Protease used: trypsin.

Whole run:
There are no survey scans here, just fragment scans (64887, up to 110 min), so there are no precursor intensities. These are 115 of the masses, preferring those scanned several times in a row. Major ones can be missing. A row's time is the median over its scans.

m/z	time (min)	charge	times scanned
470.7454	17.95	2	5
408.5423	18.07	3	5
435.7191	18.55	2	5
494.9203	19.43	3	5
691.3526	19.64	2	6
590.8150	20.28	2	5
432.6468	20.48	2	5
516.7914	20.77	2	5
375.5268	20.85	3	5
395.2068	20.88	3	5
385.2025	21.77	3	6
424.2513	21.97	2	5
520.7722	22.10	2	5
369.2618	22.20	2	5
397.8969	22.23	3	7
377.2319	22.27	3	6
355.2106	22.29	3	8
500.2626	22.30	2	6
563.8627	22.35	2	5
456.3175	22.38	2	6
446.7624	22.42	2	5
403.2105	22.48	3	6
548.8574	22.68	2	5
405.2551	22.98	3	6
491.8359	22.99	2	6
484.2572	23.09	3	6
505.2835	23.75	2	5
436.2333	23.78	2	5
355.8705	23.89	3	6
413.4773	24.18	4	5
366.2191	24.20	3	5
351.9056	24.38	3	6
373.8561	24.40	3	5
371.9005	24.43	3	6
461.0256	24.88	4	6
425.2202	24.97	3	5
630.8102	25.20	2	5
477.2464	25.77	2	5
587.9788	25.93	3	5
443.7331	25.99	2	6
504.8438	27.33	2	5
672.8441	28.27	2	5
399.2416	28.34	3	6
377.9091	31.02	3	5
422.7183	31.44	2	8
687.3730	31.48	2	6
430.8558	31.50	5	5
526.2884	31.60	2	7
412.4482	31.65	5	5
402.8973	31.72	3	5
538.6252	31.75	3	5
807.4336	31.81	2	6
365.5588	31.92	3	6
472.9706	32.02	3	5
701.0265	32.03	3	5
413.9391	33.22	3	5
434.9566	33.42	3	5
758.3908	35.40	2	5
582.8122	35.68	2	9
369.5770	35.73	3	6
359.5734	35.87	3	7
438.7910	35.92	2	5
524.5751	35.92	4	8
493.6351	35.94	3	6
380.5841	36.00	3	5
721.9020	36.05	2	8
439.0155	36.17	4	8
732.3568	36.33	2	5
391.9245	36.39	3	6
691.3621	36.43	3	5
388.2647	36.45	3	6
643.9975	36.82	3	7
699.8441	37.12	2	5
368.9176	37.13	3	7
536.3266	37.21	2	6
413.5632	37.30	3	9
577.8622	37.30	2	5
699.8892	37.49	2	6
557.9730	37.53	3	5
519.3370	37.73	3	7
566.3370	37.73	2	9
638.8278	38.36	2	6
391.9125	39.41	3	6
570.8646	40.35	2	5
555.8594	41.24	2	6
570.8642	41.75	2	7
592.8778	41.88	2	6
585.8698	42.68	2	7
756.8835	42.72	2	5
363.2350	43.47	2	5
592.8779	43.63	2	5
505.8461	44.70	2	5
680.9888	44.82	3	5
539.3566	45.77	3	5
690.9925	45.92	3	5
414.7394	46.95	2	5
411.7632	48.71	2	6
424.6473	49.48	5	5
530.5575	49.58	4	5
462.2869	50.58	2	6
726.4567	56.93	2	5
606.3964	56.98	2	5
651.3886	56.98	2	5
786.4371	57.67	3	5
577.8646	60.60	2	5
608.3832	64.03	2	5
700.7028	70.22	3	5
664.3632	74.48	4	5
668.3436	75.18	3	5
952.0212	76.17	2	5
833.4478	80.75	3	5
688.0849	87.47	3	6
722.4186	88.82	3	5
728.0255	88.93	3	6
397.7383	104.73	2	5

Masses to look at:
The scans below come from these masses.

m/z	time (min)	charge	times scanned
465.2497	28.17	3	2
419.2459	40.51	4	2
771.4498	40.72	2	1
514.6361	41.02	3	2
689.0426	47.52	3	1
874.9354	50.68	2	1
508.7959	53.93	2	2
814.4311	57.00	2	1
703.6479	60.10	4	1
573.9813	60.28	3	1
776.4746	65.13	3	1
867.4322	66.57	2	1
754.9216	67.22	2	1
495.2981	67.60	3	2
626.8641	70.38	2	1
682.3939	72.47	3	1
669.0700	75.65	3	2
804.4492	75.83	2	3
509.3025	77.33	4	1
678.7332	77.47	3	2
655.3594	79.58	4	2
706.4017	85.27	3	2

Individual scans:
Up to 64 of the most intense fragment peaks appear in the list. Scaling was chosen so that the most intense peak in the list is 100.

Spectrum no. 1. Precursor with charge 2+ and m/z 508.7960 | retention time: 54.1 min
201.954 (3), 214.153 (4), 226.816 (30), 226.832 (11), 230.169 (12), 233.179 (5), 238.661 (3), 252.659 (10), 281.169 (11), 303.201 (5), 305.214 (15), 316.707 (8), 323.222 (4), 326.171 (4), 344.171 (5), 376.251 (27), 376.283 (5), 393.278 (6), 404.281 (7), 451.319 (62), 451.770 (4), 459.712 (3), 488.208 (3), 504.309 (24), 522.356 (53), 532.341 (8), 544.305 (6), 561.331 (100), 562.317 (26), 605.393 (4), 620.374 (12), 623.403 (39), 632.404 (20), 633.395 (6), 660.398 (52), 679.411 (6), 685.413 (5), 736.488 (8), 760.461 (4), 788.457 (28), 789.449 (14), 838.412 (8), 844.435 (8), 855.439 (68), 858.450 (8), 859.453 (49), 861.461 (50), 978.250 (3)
Assignments: no ion series assigned
Assignment: unidentified
A peptide near this m/z would explain some peaks: [TMTpro]-AQGVQLTAK[TMTpro], 3+, precursor 508.65. Ions: y(1) 451.319, b(2) 504.309, y(2) 522.356, b(3) 561.331, y(3) 623.403, b(4) 660.398, y(4) 736.488, b(5) 788.457

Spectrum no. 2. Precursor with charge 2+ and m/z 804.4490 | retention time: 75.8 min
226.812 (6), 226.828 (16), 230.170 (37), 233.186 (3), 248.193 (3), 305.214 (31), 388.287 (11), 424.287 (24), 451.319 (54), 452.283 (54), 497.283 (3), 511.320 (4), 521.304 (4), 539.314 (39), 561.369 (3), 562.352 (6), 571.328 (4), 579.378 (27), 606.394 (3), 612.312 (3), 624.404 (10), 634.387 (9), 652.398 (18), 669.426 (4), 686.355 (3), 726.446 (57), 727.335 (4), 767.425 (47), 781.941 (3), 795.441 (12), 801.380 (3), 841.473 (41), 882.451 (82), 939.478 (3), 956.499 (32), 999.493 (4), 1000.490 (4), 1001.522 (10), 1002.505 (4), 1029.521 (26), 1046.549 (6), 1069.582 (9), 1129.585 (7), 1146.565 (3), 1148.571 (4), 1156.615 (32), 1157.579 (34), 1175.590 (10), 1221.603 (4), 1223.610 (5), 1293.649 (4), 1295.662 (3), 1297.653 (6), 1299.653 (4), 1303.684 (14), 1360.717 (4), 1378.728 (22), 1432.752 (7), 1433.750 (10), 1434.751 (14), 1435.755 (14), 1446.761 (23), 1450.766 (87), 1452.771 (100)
Assignments:
y(1) +K[TMTpro] 451.319
y(2) +Q 579.378
y(3) +F 726.446
y(4) +D 841.473
y(5) +D 956.499
y(6) +I 1069.582
y(7) +S 1156.615
b(1) +[TMTpro]-F 452.283
b(2) +S 539.314
b(3) +I 652.398
b(4) +D 767.425
b(5) +D 882.451
b(6) +F 1029.521
b(7) +Q 1157.579
y(2)-H2O 561.369
y(2)-NH3 562.352
y(5)-NH3 939.478
b(2)-H2O 521.304
b(3)-H2O 634.387
a(1) 424.287
a(2) 511.320
a(3) 624.404
a(6) 1001.522
a(7) 1129.585
prec-H2O^2+ 795.441
intact tag 305.214
Assignment: [TMTpro]-FSIDDFQK[TMTpro]
Conf.: 99%

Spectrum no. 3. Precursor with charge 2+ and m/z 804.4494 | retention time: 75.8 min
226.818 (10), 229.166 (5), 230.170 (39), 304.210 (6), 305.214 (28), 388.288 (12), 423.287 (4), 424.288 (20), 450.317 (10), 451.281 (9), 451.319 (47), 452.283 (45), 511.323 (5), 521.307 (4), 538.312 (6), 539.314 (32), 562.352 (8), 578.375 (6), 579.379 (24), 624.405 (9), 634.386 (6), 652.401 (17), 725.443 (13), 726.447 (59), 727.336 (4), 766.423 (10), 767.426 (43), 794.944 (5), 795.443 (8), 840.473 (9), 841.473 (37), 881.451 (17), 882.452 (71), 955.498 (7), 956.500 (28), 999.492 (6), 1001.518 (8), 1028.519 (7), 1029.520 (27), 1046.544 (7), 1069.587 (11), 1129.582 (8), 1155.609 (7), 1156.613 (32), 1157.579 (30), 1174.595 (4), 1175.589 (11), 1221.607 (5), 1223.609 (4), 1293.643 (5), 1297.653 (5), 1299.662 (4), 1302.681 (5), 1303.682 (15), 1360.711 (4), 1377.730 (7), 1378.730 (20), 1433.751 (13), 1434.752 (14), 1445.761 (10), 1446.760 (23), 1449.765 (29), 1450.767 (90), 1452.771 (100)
Same precursor as scan 2 and at about the same time. Shared peaks include scan 2's b(7), y(1), y(2), y(3), y(4), y(5), y(6) and y(7).
Assignments:
y(1) +K[TMTpro] 451.319
y(2) +Q 579.379
y(3) +F 726.447
y(4) +D 841.473
y(5) +D 956.500
y(6) +I 1069.587
y(7) +S 1156.613
b(1) +[TMTpro]-F 452.283
b(2) +S 539.314
b(3) +I 652.401
b(4) +D 767.426
b(5) +D 882.452
b(6) +F 1029.520
b(7) +Q 1157.579
y(2)-NH3 562.352
b(2)-H2O 521.307
b(3)-H2O 634.386
a(1) 424.288
a(2) 511.323
a(3) 624.405
a(7) 1129.582
prec-H2O^2+ 795.443
intact tag 305.214
Assignment: [TMTpro]-FSIDDFQK[TMTpro]
Conf.: 99%

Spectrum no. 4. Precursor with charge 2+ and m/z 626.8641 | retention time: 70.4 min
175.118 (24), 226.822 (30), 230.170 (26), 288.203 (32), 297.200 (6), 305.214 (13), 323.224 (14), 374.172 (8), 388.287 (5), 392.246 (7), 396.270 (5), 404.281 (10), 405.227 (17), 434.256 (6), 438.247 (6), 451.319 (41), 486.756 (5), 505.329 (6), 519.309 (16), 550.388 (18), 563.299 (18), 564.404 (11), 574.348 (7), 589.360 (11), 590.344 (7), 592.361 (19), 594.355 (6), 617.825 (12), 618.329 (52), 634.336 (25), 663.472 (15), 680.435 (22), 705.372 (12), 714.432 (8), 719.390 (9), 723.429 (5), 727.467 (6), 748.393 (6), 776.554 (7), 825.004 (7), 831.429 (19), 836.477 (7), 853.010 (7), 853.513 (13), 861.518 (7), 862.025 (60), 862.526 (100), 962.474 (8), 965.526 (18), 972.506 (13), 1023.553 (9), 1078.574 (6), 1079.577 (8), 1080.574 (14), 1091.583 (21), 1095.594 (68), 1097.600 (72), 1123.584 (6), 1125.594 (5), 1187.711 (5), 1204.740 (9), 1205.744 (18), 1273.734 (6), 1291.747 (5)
Assignments:
y(1) +R 175.118
y(2) +I 288.203
y(6) 748.393
b(1) +[TMTpro]-S 392.246
b(2) +L 505.329
b(3) +S 592.361
b(5) +PF 836.477
b(6) +E 965.526
b(3)-H2O 574.348
intact tag 305.214
Assignment: [TMTpro]-SLSPFEIR
Conf.: 90%
Probably mixed in: [TMTpro]-VDAERNLLLVK[TMTpro], 3+, precursor 626.73. Ions: y(1) 451.319, b(2) 519.309, y(2) 550.388, b(3) 590.344, y(3) 663.472, b(4) 719.390, y(4) 776.554

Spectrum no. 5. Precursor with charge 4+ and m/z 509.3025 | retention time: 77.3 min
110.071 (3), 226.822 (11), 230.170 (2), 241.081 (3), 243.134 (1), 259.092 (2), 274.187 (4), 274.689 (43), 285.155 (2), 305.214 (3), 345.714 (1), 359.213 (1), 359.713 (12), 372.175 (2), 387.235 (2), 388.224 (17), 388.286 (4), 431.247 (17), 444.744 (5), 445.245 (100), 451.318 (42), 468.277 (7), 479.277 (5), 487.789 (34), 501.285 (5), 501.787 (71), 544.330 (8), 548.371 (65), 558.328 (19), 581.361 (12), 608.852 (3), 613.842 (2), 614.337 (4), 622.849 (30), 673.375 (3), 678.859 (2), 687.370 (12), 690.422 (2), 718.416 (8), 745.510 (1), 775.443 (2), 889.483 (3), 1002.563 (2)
Assignments:
y(1) +K[TMTpro] 451.318
y(2) +P 548.371
y(2)^2+ 274.689
b(1) +[TMTpro]-Y 468.277
b(2) +L 581.361
b(3) +H 718.416
b(3)^2+ 359.713
b(4) +G 775.443
b(4)^2+ 388.224
b(5) +N 889.483
b(5)^2+ 445.245
b(6) +L 1002.563
b(6)^2+ 501.787
b(7)^2+ +L 558.328
b(8)^2+ +E 622.849
b(9)^2+ +E 687.370
y(4)-NH3^2+ 387.235
b(8)-H2O^2+ 613.842
b(8)-NH3^2+ 614.337
b(9)-NH3^2+ 678.859
a(3) 690.422
int EE-H2O 241.081
int LE 243.134
int EE 259.092
int GNL 285.155
int LEE 372.175
imm(H) 110.071
intact tag 305.214
Assignment: [TMTpro]-YLHGNLLEELPK[TMTpro]
Conf.: 99%

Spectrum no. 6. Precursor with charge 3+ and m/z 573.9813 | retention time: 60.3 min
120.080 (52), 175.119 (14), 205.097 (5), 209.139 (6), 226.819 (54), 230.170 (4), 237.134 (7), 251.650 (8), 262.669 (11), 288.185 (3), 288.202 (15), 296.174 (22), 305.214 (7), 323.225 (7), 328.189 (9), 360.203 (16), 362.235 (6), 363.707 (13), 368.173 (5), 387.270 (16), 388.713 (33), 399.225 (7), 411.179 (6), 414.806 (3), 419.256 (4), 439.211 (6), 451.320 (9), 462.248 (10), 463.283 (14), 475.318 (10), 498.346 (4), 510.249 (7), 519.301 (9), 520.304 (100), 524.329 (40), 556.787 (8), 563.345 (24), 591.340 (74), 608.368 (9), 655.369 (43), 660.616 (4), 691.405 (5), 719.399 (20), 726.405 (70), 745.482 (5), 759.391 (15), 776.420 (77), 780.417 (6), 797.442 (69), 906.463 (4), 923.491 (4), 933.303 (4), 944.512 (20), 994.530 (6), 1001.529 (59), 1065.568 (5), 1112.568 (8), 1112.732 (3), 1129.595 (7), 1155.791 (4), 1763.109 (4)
Assignments:
y(1) +R 175.119
y(2) +L 288.202
y(3) +V 387.270
y(4) +H 524.329
y(4)^2+ 262.669
y(5) +M 655.369
y(5)^2+ 328.189
y(6) +A 726.405
y(6)^2+ 363.707
y(7) +A 797.442
y(7)^2+ 399.225
y(8) +F 944.512
y(9) +G 1001.529
y(10) +Q 1129.595
b(1) +[TMTpro]-G 362.235
b(2) +T 463.283
b(3) +G 520.304
b(4) +A 591.340
b(5) +Q 719.399
b(6) +G 776.420
b(7) +F 923.491
b(8) +A 994.530
b(9) +A 1065.568
y(7)-NH3 780.417
y(10)-NH3 1112.568
y(10)-NH3^2+ 556.787
b(6)-NH3 759.391
b(7)-NH3 906.463
a(4) 563.345
a(5) 691.405
int GF 205.097
int HV-CO 209.139
int HV 237.134
int MHV 368.173
int AAMH 411.179
int AMHV 439.211
imm(F) 120.080
intact tag 305.214
Assignment: [TMTpro]-GTGAQGFAAMHVLR
Conf.: 99%

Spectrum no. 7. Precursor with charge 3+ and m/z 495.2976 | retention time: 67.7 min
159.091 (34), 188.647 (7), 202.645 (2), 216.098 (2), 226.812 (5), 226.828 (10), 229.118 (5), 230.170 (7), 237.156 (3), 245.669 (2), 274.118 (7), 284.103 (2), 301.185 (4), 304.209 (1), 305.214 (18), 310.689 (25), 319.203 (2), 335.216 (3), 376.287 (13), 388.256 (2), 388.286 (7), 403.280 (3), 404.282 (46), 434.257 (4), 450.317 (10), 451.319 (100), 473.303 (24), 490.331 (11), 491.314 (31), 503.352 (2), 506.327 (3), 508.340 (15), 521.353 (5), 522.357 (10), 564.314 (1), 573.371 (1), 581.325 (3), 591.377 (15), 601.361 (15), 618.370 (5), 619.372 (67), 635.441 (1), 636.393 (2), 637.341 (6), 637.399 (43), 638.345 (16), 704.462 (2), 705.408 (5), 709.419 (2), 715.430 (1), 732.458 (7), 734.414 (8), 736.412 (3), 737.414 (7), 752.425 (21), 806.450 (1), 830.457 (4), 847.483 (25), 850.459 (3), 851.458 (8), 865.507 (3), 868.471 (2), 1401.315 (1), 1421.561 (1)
Assignments:
y(1) +K[TMTpro] 451.319
y(2) +W 637.399
y(2)^2+ 319.203
y(3) +D 752.425
y(4) +L 865.507
b(1) +[TMTpro]-V 404.282
b(2) +S 491.314
b(3) +Q 619.372
b(4) +L 732.458
b(5) +D 847.483
y(2)-NH3^2+ 310.689
y(3)-H2O 734.414
b(2)-H2O 473.303
b(3)-H2O 601.361
b(4)-NH3 715.430
b(5)-NH3 830.457
a(1) 376.287
a(3) 591.377
a(4) 704.462
int SQ 216.098
int LD 229.118
imm(W) 159.091
intact tag 305.214
Assignment: [TMTpro]-VSQLDWK[TMTpro]
Conf.: 99%
Probably mixed in: [TMTpro]-EFGVNLAK[TMTpro], 3+, precursor 495.97. Ions: y(2) 522.357, b(2) 581.325, y(3) 635.441, b(3) 638.345, b(4) 737.414, b(5) 851.458

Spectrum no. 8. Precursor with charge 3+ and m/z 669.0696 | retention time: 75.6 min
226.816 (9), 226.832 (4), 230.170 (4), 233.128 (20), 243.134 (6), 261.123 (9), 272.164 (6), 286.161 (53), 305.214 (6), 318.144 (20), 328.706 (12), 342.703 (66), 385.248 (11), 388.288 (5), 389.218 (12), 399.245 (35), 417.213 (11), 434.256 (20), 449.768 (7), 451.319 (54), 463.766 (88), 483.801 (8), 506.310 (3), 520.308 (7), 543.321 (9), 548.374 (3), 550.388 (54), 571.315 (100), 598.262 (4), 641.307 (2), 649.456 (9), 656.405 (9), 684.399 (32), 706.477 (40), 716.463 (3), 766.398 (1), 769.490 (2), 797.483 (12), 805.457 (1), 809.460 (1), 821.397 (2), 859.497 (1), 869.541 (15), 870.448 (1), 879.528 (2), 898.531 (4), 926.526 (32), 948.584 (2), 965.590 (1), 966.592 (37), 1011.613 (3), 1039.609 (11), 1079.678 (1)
Assignments:
y(1) +K[TMTpro] 451.319
y(2) +V 550.388
y(3) +V 649.456
y(4) +G 706.477
y(5) +Y 869.541
y(6) +P 966.592
y(6)^2+ 483.801
y(7) +I 1079.678
b(1) +[TMTpro]-E 434.256
b(2) +H 571.315
b(2)^2+ 286.161
b(3) +I 684.399
b(3)^2+ 342.703
b(4) +I 797.483
b(4)^2+ 399.245
b(5) +E 926.526
b(5)^2+ 463.766
b(6) +I 1039.609
b(6)^2+ 520.308
a(2) 543.321
a(3) 656.405
a(4) 769.490
a(5) 898.531
a(6) 1011.613
int PY-CO 233.128
int IE 243.134
int PY 261.123
int PYG 318.144
int PYGV 417.213
intact tag 305.214
Assignment: [TMTpro]-EHIIEIPYGVVK[TMTpro]
Conf.: 99%

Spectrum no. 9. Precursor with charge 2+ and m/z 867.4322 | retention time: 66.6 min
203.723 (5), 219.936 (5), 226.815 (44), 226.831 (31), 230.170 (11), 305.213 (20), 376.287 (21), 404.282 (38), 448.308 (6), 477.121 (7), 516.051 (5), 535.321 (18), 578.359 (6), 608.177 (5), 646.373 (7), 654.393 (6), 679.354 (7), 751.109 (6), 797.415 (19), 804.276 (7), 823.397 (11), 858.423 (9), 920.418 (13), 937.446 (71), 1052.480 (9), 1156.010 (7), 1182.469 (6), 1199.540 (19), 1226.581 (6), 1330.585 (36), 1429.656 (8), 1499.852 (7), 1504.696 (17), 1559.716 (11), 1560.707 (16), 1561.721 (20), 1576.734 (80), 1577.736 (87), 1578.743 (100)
Assignments:
y(6) 679.354
y(8) +GS 823.397
y(9) +N 937.446
y(10) +D 1052.480
y(11) +F 1199.540
y(12) +M 1330.585
b(1) +[TMTpro]-V 404.282
b(2) +M 535.321
b(4) +FD 797.415
b(9) 1226.581
y(9)-NH3 920.418
a(1) 376.287
a(3) 654.393
prec-H2O^2+ 858.423
intact tag 305.213
Assignment: [TMTpro]-VMFDNGSGNYLGR
Conf.: 99%

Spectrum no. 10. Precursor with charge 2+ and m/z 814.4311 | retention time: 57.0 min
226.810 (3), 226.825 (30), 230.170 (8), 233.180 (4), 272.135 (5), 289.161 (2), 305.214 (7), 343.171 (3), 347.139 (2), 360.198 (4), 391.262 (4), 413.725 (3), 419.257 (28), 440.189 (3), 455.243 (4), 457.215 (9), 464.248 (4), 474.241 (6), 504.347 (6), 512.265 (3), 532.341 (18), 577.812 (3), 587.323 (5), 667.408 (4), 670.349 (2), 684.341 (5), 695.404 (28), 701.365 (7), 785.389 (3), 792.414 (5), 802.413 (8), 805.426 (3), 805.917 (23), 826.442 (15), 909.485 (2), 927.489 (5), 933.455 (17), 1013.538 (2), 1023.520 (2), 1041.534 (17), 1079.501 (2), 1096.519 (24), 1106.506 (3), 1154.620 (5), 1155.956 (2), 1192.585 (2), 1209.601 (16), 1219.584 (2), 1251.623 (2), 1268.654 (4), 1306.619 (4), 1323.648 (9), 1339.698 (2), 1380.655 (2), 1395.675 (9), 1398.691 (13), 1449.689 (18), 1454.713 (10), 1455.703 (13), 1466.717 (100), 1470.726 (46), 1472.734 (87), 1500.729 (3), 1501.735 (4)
Assignments:
y(2) +NR 289.161
y(3) +A 360.198
y(4) +N 474.241
y(5) +I 587.323
y(6) +N 701.365
y(7) +T 802.413
y(8) +M 933.455
y(9) +Y 1096.519
y(10) +L 1209.601
b(1) +[TMTpro]-N 419.257
b(2) +L 532.341
b(3) +Y 695.404
b(4) +M 826.442
b(5) +T 927.489
b(6) +N 1041.534
b(7) +I 1154.620
b(8) +N 1268.654
b(9) +A 1339.698
y(2)-NH3 272.135
y(3)-NH3 343.171
y(4)-NH3 457.215
y(6)-NH3 684.341
y(7)-NH3 785.389
y(9)-NH3 1079.501
y(10)-NH3 1192.585
b(5)-H2O 909.485
b(6)-H2O 1023.520
b(8)-NH3 1251.623
a(1) 391.262
a(2) 504.347
a(3) 667.408
a(6) 1013.538
prec-H2O^2+ 805.426
prec-NH3^2+ 805.917
int MTN 347.139
intact tag 305.214
Assignment: [TMTpro]-NLYMTNINANR
Conf.: 99%

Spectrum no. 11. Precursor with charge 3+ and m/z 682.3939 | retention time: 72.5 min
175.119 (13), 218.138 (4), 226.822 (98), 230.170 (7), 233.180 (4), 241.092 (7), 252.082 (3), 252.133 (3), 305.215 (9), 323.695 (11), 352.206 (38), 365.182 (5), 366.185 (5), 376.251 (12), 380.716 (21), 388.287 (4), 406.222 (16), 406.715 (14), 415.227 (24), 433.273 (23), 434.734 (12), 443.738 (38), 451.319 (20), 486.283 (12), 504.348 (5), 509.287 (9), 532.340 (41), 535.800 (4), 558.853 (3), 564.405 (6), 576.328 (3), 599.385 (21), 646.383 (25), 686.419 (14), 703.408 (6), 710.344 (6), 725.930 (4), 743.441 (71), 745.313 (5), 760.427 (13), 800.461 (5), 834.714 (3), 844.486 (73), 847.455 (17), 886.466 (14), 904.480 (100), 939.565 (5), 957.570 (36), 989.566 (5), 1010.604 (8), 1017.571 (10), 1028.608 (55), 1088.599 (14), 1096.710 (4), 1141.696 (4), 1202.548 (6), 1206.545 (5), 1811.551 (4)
Assignments:
y(1) +R 175.119
y(5) 599.385
y(6) +S 686.419
y(7) +G 743.441
y(8) +T 844.486
y(9) +L 957.570
y(10) +A 1028.608
y(11) +I 1141.696
b(1) +[TMTpro]-A 376.251
b(2) +G 433.273
b(3) +V 532.340
b(4) +N 646.383
b(5) +G 703.408
b(6) +G 760.427
b(7) +S 847.455
b(8) +G 904.480
b(9) +I 1017.571
b(10) +A 1088.599
y(9)-H2O 939.565
y(10)-H2O 1010.604
b(8)-H2O 886.466
a(3) 504.348
a(9) 989.566
intact tag 305.215
Assignment: [TMTpro]-AGVNGGSGIALTGSPITLR
Conf.: 99%

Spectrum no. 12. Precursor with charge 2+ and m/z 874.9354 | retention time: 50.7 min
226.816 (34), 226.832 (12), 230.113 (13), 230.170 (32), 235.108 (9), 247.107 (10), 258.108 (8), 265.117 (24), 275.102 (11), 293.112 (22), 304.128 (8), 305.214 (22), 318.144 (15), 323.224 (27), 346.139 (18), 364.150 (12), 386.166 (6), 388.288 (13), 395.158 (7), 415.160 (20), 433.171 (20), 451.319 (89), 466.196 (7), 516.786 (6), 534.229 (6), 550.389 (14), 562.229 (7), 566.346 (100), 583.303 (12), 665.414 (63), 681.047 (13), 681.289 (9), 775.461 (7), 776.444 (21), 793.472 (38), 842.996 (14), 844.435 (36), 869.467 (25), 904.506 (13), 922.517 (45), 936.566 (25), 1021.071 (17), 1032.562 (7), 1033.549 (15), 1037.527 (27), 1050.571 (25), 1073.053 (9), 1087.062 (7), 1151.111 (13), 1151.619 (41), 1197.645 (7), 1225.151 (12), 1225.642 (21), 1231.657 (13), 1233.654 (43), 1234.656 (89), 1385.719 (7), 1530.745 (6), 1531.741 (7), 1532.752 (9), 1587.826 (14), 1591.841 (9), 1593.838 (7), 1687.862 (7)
Assignments:
y(1) +K[TMTpro] 451.319
y(2) +D 566.346
y(3) +V 665.414
y(4) +Q 793.472
y(5) +E 922.517
y(6) +Q 1050.571
y(7) +T 1151.619
y(9) +SF 1385.719
b(2) +EY 293.112
b(3) +A 364.150
y(4)-H2O 775.461
y(4)-NH3 776.444
y(5)-H2O 904.506
y(6)-H2O 1032.562
y(6)-NH3 1033.549
y(6)-H2O^2+ 516.786
b(2)-H2O 275.102
b(3)-H2O 346.139
b(4)-H2O 433.171
b(6)-H2O 681.289
a(2) 265.117
int TQ 230.113
int YA 235.108
int QE 258.108
int QEQ 386.166
intact tag 305.214
Assignment: EYASFTQEQVDK[TMTpro]
Conf.: 99%

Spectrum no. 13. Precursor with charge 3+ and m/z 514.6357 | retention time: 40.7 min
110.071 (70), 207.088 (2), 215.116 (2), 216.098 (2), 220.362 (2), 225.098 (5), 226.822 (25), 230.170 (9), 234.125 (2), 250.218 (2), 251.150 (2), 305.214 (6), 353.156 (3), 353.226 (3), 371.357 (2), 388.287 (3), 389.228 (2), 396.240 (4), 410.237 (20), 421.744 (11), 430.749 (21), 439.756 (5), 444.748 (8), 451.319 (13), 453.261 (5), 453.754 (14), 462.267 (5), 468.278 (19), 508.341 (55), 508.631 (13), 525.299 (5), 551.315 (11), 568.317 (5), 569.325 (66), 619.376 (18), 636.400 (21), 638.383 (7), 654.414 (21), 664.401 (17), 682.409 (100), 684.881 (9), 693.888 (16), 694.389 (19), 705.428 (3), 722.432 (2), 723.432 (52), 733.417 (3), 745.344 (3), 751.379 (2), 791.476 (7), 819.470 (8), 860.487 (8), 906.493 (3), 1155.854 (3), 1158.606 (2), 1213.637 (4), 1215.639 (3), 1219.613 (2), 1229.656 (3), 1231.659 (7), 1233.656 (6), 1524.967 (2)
Assignments:
y(1) +K[TMTpro] 451.319
y(2) +G 508.341
y(3) +Q 636.400
y(4) +S 723.432
y(5) +H 860.487
y(5)^2+ 430.749
b(1) +[TMTpro]-Y 468.278
b(2) +T 569.325
b(3) +L 682.409
b(4) +H 819.470
b(4)^2+ 410.237
b(5) +S 906.493
b(5)^2+ 453.754
y(3)-NH3 619.376
y(4)-H2O 705.428
y(5)-H2O^2+ 421.744
b(2)-H2O 551.315
b(3)-H2O 664.401
b(5)-H2O^2+ 444.748
a(3) 654.414
a(4) 791.476
prec-H2O^3+ 508.631
int HS-H2O 207.088
int SQ 216.098
int HS 225.098
int LH 251.150
int HSQ 353.156
imm(H) 110.071
intact tag 305.214
Assignment: [TMTpro]-YTLHSQGK[TMTpro]
Conf.: 99%

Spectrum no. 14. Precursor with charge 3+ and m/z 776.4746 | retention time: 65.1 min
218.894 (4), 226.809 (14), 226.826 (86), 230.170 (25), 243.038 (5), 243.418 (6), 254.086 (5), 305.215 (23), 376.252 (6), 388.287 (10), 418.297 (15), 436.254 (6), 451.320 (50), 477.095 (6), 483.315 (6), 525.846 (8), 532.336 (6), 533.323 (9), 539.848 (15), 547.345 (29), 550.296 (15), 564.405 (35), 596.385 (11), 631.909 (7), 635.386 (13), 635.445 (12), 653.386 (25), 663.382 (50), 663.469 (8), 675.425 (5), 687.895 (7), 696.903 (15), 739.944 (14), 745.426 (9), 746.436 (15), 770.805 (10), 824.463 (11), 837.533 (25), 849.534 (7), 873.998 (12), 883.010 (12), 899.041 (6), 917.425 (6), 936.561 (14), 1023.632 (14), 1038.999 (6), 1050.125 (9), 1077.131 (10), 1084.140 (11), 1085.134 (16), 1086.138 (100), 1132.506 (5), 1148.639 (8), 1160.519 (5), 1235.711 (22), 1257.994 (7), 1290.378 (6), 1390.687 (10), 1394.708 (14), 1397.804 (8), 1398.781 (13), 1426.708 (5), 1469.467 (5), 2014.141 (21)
Assignments:
y(1) +K[TMTpro] 451.320
y(2) +L 564.405
y(3) +A 635.445
y(5) +VN[Deamidated] 849.534
b(4)^2+ 539.848
b(5)^2+ +L 596.385
b(6)^2+ +A 631.909
b(7)^2+ +S 675.425
b(8)^2+ +E 739.944
b(11)-NH3^2+ 873.998
prec-NH3^3+ 770.805
intact tag 305.215
Assignment: [TMTpro]-K[TMTpro]VNQLASEVN[Deamidated]ALK[TMTpro]
Conf.: 90%

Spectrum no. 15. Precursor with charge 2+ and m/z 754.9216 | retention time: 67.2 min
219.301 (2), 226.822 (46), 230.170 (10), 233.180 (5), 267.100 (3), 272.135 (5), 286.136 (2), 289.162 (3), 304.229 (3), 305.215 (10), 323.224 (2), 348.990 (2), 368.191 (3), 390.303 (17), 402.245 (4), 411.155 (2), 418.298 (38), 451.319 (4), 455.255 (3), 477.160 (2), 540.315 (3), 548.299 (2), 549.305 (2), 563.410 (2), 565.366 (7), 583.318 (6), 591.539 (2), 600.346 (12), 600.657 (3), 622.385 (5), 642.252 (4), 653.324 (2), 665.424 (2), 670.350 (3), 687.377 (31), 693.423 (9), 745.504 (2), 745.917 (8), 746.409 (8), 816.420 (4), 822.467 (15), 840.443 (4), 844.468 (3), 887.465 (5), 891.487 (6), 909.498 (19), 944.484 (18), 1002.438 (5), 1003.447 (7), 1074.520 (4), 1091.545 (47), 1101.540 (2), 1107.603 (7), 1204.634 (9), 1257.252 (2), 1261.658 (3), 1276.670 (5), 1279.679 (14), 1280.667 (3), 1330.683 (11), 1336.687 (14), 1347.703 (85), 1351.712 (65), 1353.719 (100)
Assignments:
y(2) +NR 289.162
y(3) +L 402.245
y(5) +PT 600.346
y(6) +S 687.377
y(7) +E 816.420
y(8) +A 887.465
y(9) +G 944.484
y(10) +F 1091.545
b(1) +[TMTpro]-L 418.298
b(2) +F 565.366
b(3) +G 622.385
b(4) +A 693.423
b(5) +E 822.467
b(6) +S 909.498
b(8) +PT 1107.603
y(2)-NH3 272.135
y(5)-NH3 583.318
y(6)-NH3 670.350
y(10)-NH3 1074.520
b(6)-H2O 891.487
a(1) 390.303
prec-H2O^2+ 745.917
prec-NH3^2+ 746.409
intact tag 305.215
Assignment: [TMTpro]-LFGAESPTLNR
Conf.: 65%
Lower-ranked matches: [TMTpro]-IFGAESPTLNR (prob. 35%)
These differ only by I and L, which have the same mass.

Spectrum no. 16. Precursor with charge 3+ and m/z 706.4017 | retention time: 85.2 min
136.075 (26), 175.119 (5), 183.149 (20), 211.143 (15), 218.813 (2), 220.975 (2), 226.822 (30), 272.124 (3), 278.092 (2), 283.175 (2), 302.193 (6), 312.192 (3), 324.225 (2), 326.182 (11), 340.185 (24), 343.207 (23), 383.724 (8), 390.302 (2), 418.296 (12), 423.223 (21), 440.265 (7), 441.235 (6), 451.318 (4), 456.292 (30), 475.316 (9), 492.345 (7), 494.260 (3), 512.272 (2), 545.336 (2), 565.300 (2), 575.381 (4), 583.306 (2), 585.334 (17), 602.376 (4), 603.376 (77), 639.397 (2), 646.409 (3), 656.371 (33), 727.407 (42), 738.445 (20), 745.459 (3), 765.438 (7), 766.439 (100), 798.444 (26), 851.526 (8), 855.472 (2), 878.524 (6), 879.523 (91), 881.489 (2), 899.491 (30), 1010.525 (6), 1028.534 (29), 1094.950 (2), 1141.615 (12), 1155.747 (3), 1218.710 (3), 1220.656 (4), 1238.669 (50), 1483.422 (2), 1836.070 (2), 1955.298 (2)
Assignments:
y(1) +R 175.119
y(3) +PA 343.207
y(4) +I 456.292
y(5) +E 585.334
y(6) +A 656.371
y(7) +A 727.407
y(8) +A 798.444
y(9) +T 899.491
y(10) +E 1028.534
y(11) +L 1141.615
y(12) +P 1238.669
b(1) +[TMTpro]-L 418.296
b(2) +G 475.316
b(3) +Q 603.376
b(4) +Y 766.439
b(5) +L 879.523
b(8) +PLE 1218.710
y(3)-NH3 326.182
y(9)-H2O 881.489
y(10)-H2O 1010.525
y(12)-H2O 1220.656
a(1) 390.302
a(3) 575.381
a(4) 738.445
a(5) 851.526
int LP-CO 183.149
int LP 211.143
int AAE 272.124
int LPL 324.225
int PLE 340.185
int PLET 441.235
int PLETA 512.272
int PLETAA 583.306
imm(Y) 136.075
Assignment: [TMTpro]-LGQYLPLETAAAEIPAR
Conf.: 99%

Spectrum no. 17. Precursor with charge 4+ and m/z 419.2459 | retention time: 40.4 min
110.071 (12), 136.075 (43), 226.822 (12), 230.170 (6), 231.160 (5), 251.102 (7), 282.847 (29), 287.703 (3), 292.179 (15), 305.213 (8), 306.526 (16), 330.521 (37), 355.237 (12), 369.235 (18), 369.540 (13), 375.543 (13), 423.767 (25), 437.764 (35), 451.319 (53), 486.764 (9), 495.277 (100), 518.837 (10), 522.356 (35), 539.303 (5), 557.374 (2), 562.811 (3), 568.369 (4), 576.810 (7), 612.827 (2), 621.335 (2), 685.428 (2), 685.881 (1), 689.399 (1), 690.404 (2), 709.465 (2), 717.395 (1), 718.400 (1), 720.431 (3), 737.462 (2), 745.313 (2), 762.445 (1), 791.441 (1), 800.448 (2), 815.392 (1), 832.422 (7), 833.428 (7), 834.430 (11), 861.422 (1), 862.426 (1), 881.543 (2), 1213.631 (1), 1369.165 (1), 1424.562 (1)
Assignments:
y(1) +K[TMTpro] 451.319
y(2) +A 522.356
y(4) +DY 800.448
b(1)^2+ +[TMTpro]-R 231.160
b(2)^2+ +L 287.703
b(3) +Y 737.462
b(3)^2+ 369.235
b(4)^2+ +H 437.764
b(4)^3+ 292.179
b(5)^2+ +D 495.277
b(5)^3+ 330.521
b(6)^2+ +Y 576.810
b(2)-NH3 557.374
b(3)-NH3 720.431
b(5)-NH3^2+ 486.764
a(3) 709.465
imm(H) 110.071
imm(Y) 136.075
intact tag 305.213
Assignment: [TMTpro]-RLYHDYAK[TMTpro]
Conf.: 99%

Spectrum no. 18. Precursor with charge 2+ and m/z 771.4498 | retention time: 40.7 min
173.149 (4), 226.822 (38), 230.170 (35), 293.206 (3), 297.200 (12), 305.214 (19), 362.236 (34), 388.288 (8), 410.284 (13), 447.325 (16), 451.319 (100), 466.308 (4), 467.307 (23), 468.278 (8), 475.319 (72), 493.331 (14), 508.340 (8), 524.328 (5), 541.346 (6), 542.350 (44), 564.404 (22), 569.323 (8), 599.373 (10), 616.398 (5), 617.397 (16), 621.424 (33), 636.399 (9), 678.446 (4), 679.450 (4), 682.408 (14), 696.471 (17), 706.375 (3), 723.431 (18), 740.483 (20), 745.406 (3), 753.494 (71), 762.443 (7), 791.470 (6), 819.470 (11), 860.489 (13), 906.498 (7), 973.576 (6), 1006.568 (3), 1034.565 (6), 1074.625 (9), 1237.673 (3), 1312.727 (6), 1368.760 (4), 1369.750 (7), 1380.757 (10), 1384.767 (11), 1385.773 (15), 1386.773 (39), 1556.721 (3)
Same neutral mass as scan 13, in a different charge state and at about the same time. The peaks in common include that scan's b(3), b(4), b(5), y(1), y(2), y(3), y(4) and y(5).
Assignments:
y(1) +K[TMTpro] 451.319
y(2) +G 508.340
y(3) +Q 636.399
y(4) +S 723.431
y(5) +H 860.489
y(6) +L 973.576
y(7) +T 1074.625
b(1) +[TMTpro]-Y 468.278
b(2) +T 569.323
b(3) +L 682.408
b(4) +H 819.470
b(5) +S 906.498
b(6) +Q 1034.565
a(4) 791.470
a(6) 1006.568
prec-H2O^2+ 762.443
intact tag 305.214
Assignment: [TMTpro]-YTLHSQGK[TMTpro]
Conf.: 99%

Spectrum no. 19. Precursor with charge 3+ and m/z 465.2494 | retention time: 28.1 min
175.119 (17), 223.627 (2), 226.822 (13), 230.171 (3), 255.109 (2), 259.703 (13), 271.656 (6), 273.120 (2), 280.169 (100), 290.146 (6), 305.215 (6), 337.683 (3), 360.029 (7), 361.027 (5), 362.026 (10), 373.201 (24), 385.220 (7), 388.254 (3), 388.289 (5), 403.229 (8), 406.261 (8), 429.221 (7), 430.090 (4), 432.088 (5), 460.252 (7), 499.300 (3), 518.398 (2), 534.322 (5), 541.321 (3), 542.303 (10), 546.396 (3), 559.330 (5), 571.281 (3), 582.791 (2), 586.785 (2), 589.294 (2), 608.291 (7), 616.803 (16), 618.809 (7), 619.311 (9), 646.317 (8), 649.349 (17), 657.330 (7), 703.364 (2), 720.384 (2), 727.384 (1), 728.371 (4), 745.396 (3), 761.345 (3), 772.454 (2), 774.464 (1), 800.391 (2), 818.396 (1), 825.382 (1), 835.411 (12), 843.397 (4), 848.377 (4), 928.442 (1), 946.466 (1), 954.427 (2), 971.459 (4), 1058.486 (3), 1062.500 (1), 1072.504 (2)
Assignments:
y(1) +R 175.119
y(2) +D 290.146
y(3)^2+ +R 223.627
y(4) +I 559.330
y(4)^2+ 280.169
y(5)^2+ +D 337.683
y(6) +A 745.396
y(6)^2+ 373.201
b(1) +[TMTpro]-T 406.261
b(2) +Q 534.322
b(3) +D 649.349
b(4) +A 720.384
b(5) +D 835.411
y(2)-NH3 273.120
y(3)-NH3 429.221
y(4)-H2O 541.321
y(4)-NH3 542.303
y(4)-NH3^2+ 271.656
y(5)-NH3 657.330
y(6)-H2O 727.384
y(6)-NH3 728.371
y(7)-NH3 843.397
y(8)-NH3 971.459
b(4)-NH3 703.364
int DIR 385.220
intact tag 305.215
Assignment: [TMTpro]-TQDADIRDR
Conf.: 99%

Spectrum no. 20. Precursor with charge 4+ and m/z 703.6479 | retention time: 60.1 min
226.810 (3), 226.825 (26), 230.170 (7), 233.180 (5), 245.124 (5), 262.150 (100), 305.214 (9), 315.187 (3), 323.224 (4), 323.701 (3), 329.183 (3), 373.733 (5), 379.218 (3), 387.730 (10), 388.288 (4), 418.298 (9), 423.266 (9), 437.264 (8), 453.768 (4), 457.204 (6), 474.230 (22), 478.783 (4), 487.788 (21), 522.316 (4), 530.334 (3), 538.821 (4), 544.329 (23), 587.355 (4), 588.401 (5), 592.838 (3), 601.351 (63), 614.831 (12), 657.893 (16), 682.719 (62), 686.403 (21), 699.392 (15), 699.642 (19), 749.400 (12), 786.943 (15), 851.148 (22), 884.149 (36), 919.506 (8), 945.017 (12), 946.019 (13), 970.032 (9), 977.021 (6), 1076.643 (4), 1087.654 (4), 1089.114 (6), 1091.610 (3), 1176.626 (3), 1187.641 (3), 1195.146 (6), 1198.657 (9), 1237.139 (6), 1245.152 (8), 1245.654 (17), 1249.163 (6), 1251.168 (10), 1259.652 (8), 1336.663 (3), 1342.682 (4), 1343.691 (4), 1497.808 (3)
Assignments:
y(2) +SR 262.150
y(4) +PD 474.230
y(5)^2+ +K[TMTpro] 453.768
y(7) +GL 1076.643
y(7)^2+ 538.821
y(11)^2+ 749.400
y(14)^2+ +LNL 919.506
y(15)^2+ +T 970.032
b(3)^2+ +[TMTpro]-RGQ 323.701
b(4)^2+ +Q 387.730
b(5)^2+ +V 437.264
b(6)^2+ +T 487.788
b(7) +L 1087.654
b(7)^2+ 544.329
b(8)^2+ +N 601.351
b(9)^2+ +L 657.893
b(10)^2+ +G 686.403
b(12)^2+ +SN 786.943
y(2)-NH3 245.124
y(4)-NH3 457.204
b(3)-NH3^2+ 315.187
b(4)-NH3^2+ 379.218
b(6)-H2O^2+ 478.783
b(8)-NH3^2+ 592.838
b(15)-NH3^2+ 945.017
prec-NH3^4+ 699.392
int QVT 329.183
intact tag 305.214
prec-NH3^4+ isotope 699.642
Assignment: [TMTpro]-RGQQVTLNLGSNYGLK[TMTpro]PDSR
Conf.: 99%

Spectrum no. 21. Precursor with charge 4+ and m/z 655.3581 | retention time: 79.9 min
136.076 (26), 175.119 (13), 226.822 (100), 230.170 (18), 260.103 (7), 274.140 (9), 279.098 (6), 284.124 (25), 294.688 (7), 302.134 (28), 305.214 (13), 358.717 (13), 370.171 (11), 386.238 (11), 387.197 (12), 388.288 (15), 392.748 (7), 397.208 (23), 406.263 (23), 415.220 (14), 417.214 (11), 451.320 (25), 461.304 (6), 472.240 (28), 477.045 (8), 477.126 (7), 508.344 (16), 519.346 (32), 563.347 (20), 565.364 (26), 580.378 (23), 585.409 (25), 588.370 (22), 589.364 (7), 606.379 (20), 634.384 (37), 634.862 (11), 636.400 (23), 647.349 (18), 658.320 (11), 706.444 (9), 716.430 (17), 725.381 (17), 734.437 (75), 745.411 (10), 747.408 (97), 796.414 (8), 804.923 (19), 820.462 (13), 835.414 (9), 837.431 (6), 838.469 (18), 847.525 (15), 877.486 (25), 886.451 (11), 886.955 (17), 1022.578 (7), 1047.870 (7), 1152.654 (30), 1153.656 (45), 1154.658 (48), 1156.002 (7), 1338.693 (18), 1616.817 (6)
Assignments:
y(1) +R 175.119
y(3) +PD 387.197
y(5) +FL 647.349
y(7) +GM 835.414
y(10)^2+ +PEK[TMTpro] 747.408
y(11)^2+ +D 804.923
y(12)^2+ +Y 886.451
b(1) +[TMTpro]-T 406.263
b(2) +I 519.346
b(3) +S 606.379
b(4) +Q 734.437
b(5) +L 847.525
y(3)-NH3 370.171
y(11)-NH3^2+ 796.414
b(3)-H2O 588.370
b(4)-H2O 716.430
a(4) 706.444
imm(Y) 136.076
intact tag 305.214
y(12)^2+ isotope 886.955
Assignment: [TMTpro]-TISQLYDPEK[TMTpro]GMFLPDR
Conf.: 99%

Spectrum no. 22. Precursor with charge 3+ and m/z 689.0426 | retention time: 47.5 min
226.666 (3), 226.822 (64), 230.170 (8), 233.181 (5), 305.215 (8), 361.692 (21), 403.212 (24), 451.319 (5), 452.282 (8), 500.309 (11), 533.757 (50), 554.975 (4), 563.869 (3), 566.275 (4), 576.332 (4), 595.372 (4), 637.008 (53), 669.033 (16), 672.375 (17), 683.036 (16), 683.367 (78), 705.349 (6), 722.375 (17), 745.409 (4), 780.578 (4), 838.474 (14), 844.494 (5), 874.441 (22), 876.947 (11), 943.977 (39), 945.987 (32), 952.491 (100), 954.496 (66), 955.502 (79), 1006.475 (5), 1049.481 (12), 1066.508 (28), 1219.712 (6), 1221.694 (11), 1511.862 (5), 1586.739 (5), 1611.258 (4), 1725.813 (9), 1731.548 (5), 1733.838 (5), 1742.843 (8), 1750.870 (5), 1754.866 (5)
Assignments:
y(3) +PMR 403.212
y(5) +YR 722.375
y(5)^2+ 361.692
y(9) 1066.508
y(9)^2+ 533.757
b(1) +[TMTpro]-F 452.282
b(3)^2+ +K[TMTpro]D 500.309
b(7)^2+ 672.375
y(5)-NH3 705.349
y(9)-NH3 1049.481
prec-H2O^3+ 683.036
prec-NH3^3+ 683.367
intact tag 305.215
Assignment: [TMTpro]-FK[TMTpro]DSGAEYRPMR
Conf.: 90%

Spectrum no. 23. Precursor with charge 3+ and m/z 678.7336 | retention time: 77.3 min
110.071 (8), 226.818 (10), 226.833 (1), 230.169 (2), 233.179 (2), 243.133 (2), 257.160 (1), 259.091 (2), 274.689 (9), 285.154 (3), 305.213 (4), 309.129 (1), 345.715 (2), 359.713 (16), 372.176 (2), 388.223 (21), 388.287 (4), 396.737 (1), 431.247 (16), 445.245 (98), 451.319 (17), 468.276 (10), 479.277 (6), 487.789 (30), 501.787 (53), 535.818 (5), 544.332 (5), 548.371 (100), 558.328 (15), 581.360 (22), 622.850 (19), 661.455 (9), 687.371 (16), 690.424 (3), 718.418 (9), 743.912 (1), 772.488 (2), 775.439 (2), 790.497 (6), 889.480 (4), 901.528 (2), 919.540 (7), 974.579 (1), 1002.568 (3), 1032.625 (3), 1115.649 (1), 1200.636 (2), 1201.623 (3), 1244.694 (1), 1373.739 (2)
Same neutral mass as scan 5, at another charge and at about the same time. Shared peaks include that scan's b(6), b(6)^2+, b(7)^2+, b(8)^2+, b(9)^2+, y(1), y(2) and y(2)^2+.
Assignments:
y(1) +K[TMTpro] 451.319
y(2) +P 548.371
y(2)^2+ 274.689
y(3) +L 661.455
y(4) +E 790.497
y(5) +E 919.540
y(6) +L 1032.625
b(1) +[TMTpro]-Y 468.276
b(2) +L 581.360
b(3) +H 718.418
b(3)^2+ 359.713
b(4) +G 775.439
b(4)^2+ 388.223
b(5) +N 889.480
b(5)^2+ 445.245
b(6) +L 1002.568
b(6)^2+ 501.787
b(7) +L 1115.649
b(7)^2+ 558.328
b(8) +E 1244.694
b(8)^2+ 622.850
b(9) +E 1373.739
b(9)^2+ 687.371
b(10)^2+ +L 743.912
y(4)-H2O 772.488
y(5)-H2O 901.528
a(3) 690.424
int LE 243.133
int EE 259.091
int GNL 285.154
int HGN 309.129
int LEE 372.176
imm(H) 110.071
intact tag 305.213
Assignment: [TMTpro]-YLHGNLLEELPK[TMTpro]
Conf.: 99%

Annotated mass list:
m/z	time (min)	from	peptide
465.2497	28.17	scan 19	[TMTpro]-TQDADIRDR
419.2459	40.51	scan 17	[TMTpro]-RLYHDYAK[TMTpro]
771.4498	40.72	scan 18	[TMTpro]-YTLHSQGK[TMTpro]
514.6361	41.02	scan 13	[TMTpro]-YTLHSQGK[TMTpro]
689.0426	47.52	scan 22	[TMTpro]-FK[TMTpro]DSGAEYRPMR
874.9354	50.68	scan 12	EYASFTQEQVDK[TMTpro]
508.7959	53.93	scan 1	no label
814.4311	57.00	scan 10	[TMTpro]-NLYMTNINANR
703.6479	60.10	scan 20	[TMTpro]-RGQQVTLNLGSNYGLK[TMTpro]PDSR
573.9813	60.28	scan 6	[TMTpro]-GTGAQGFAAMHVLR
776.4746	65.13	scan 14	[TMTpro]-K[TMTpro]VNQLASEVN[Deamidated]ALK[TMTpro]
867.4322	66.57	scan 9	[TMTpro]-VMFDNGSGNYLGR
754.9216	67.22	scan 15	[TMTpro]-LFGAESPTLNR (I or L uncertain)
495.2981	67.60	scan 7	[TMTpro]-VSQLDWK[TMTpro]
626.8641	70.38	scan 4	[TMTpro]-SLSPFEIR
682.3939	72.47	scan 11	[TMTpro]-AGVNGGSGIALTGSPITLR
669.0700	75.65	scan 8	[TMTpro]-EHIIEIPYGVVK[TMTpro]
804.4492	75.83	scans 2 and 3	[TMTpro]-FSIDDFQK[TMTpro]
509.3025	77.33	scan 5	[TMTpro]-YLHGNLLEELPK[TMTpro]
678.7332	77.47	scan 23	[TMTpro]-YLHGNLLEELPK[TMTpro]
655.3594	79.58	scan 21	[TMTpro]-TISQLYDPEK[TMTpro]GMFLPDR
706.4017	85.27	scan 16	[TMTpro]-LGQYLPLETAAAEIPAR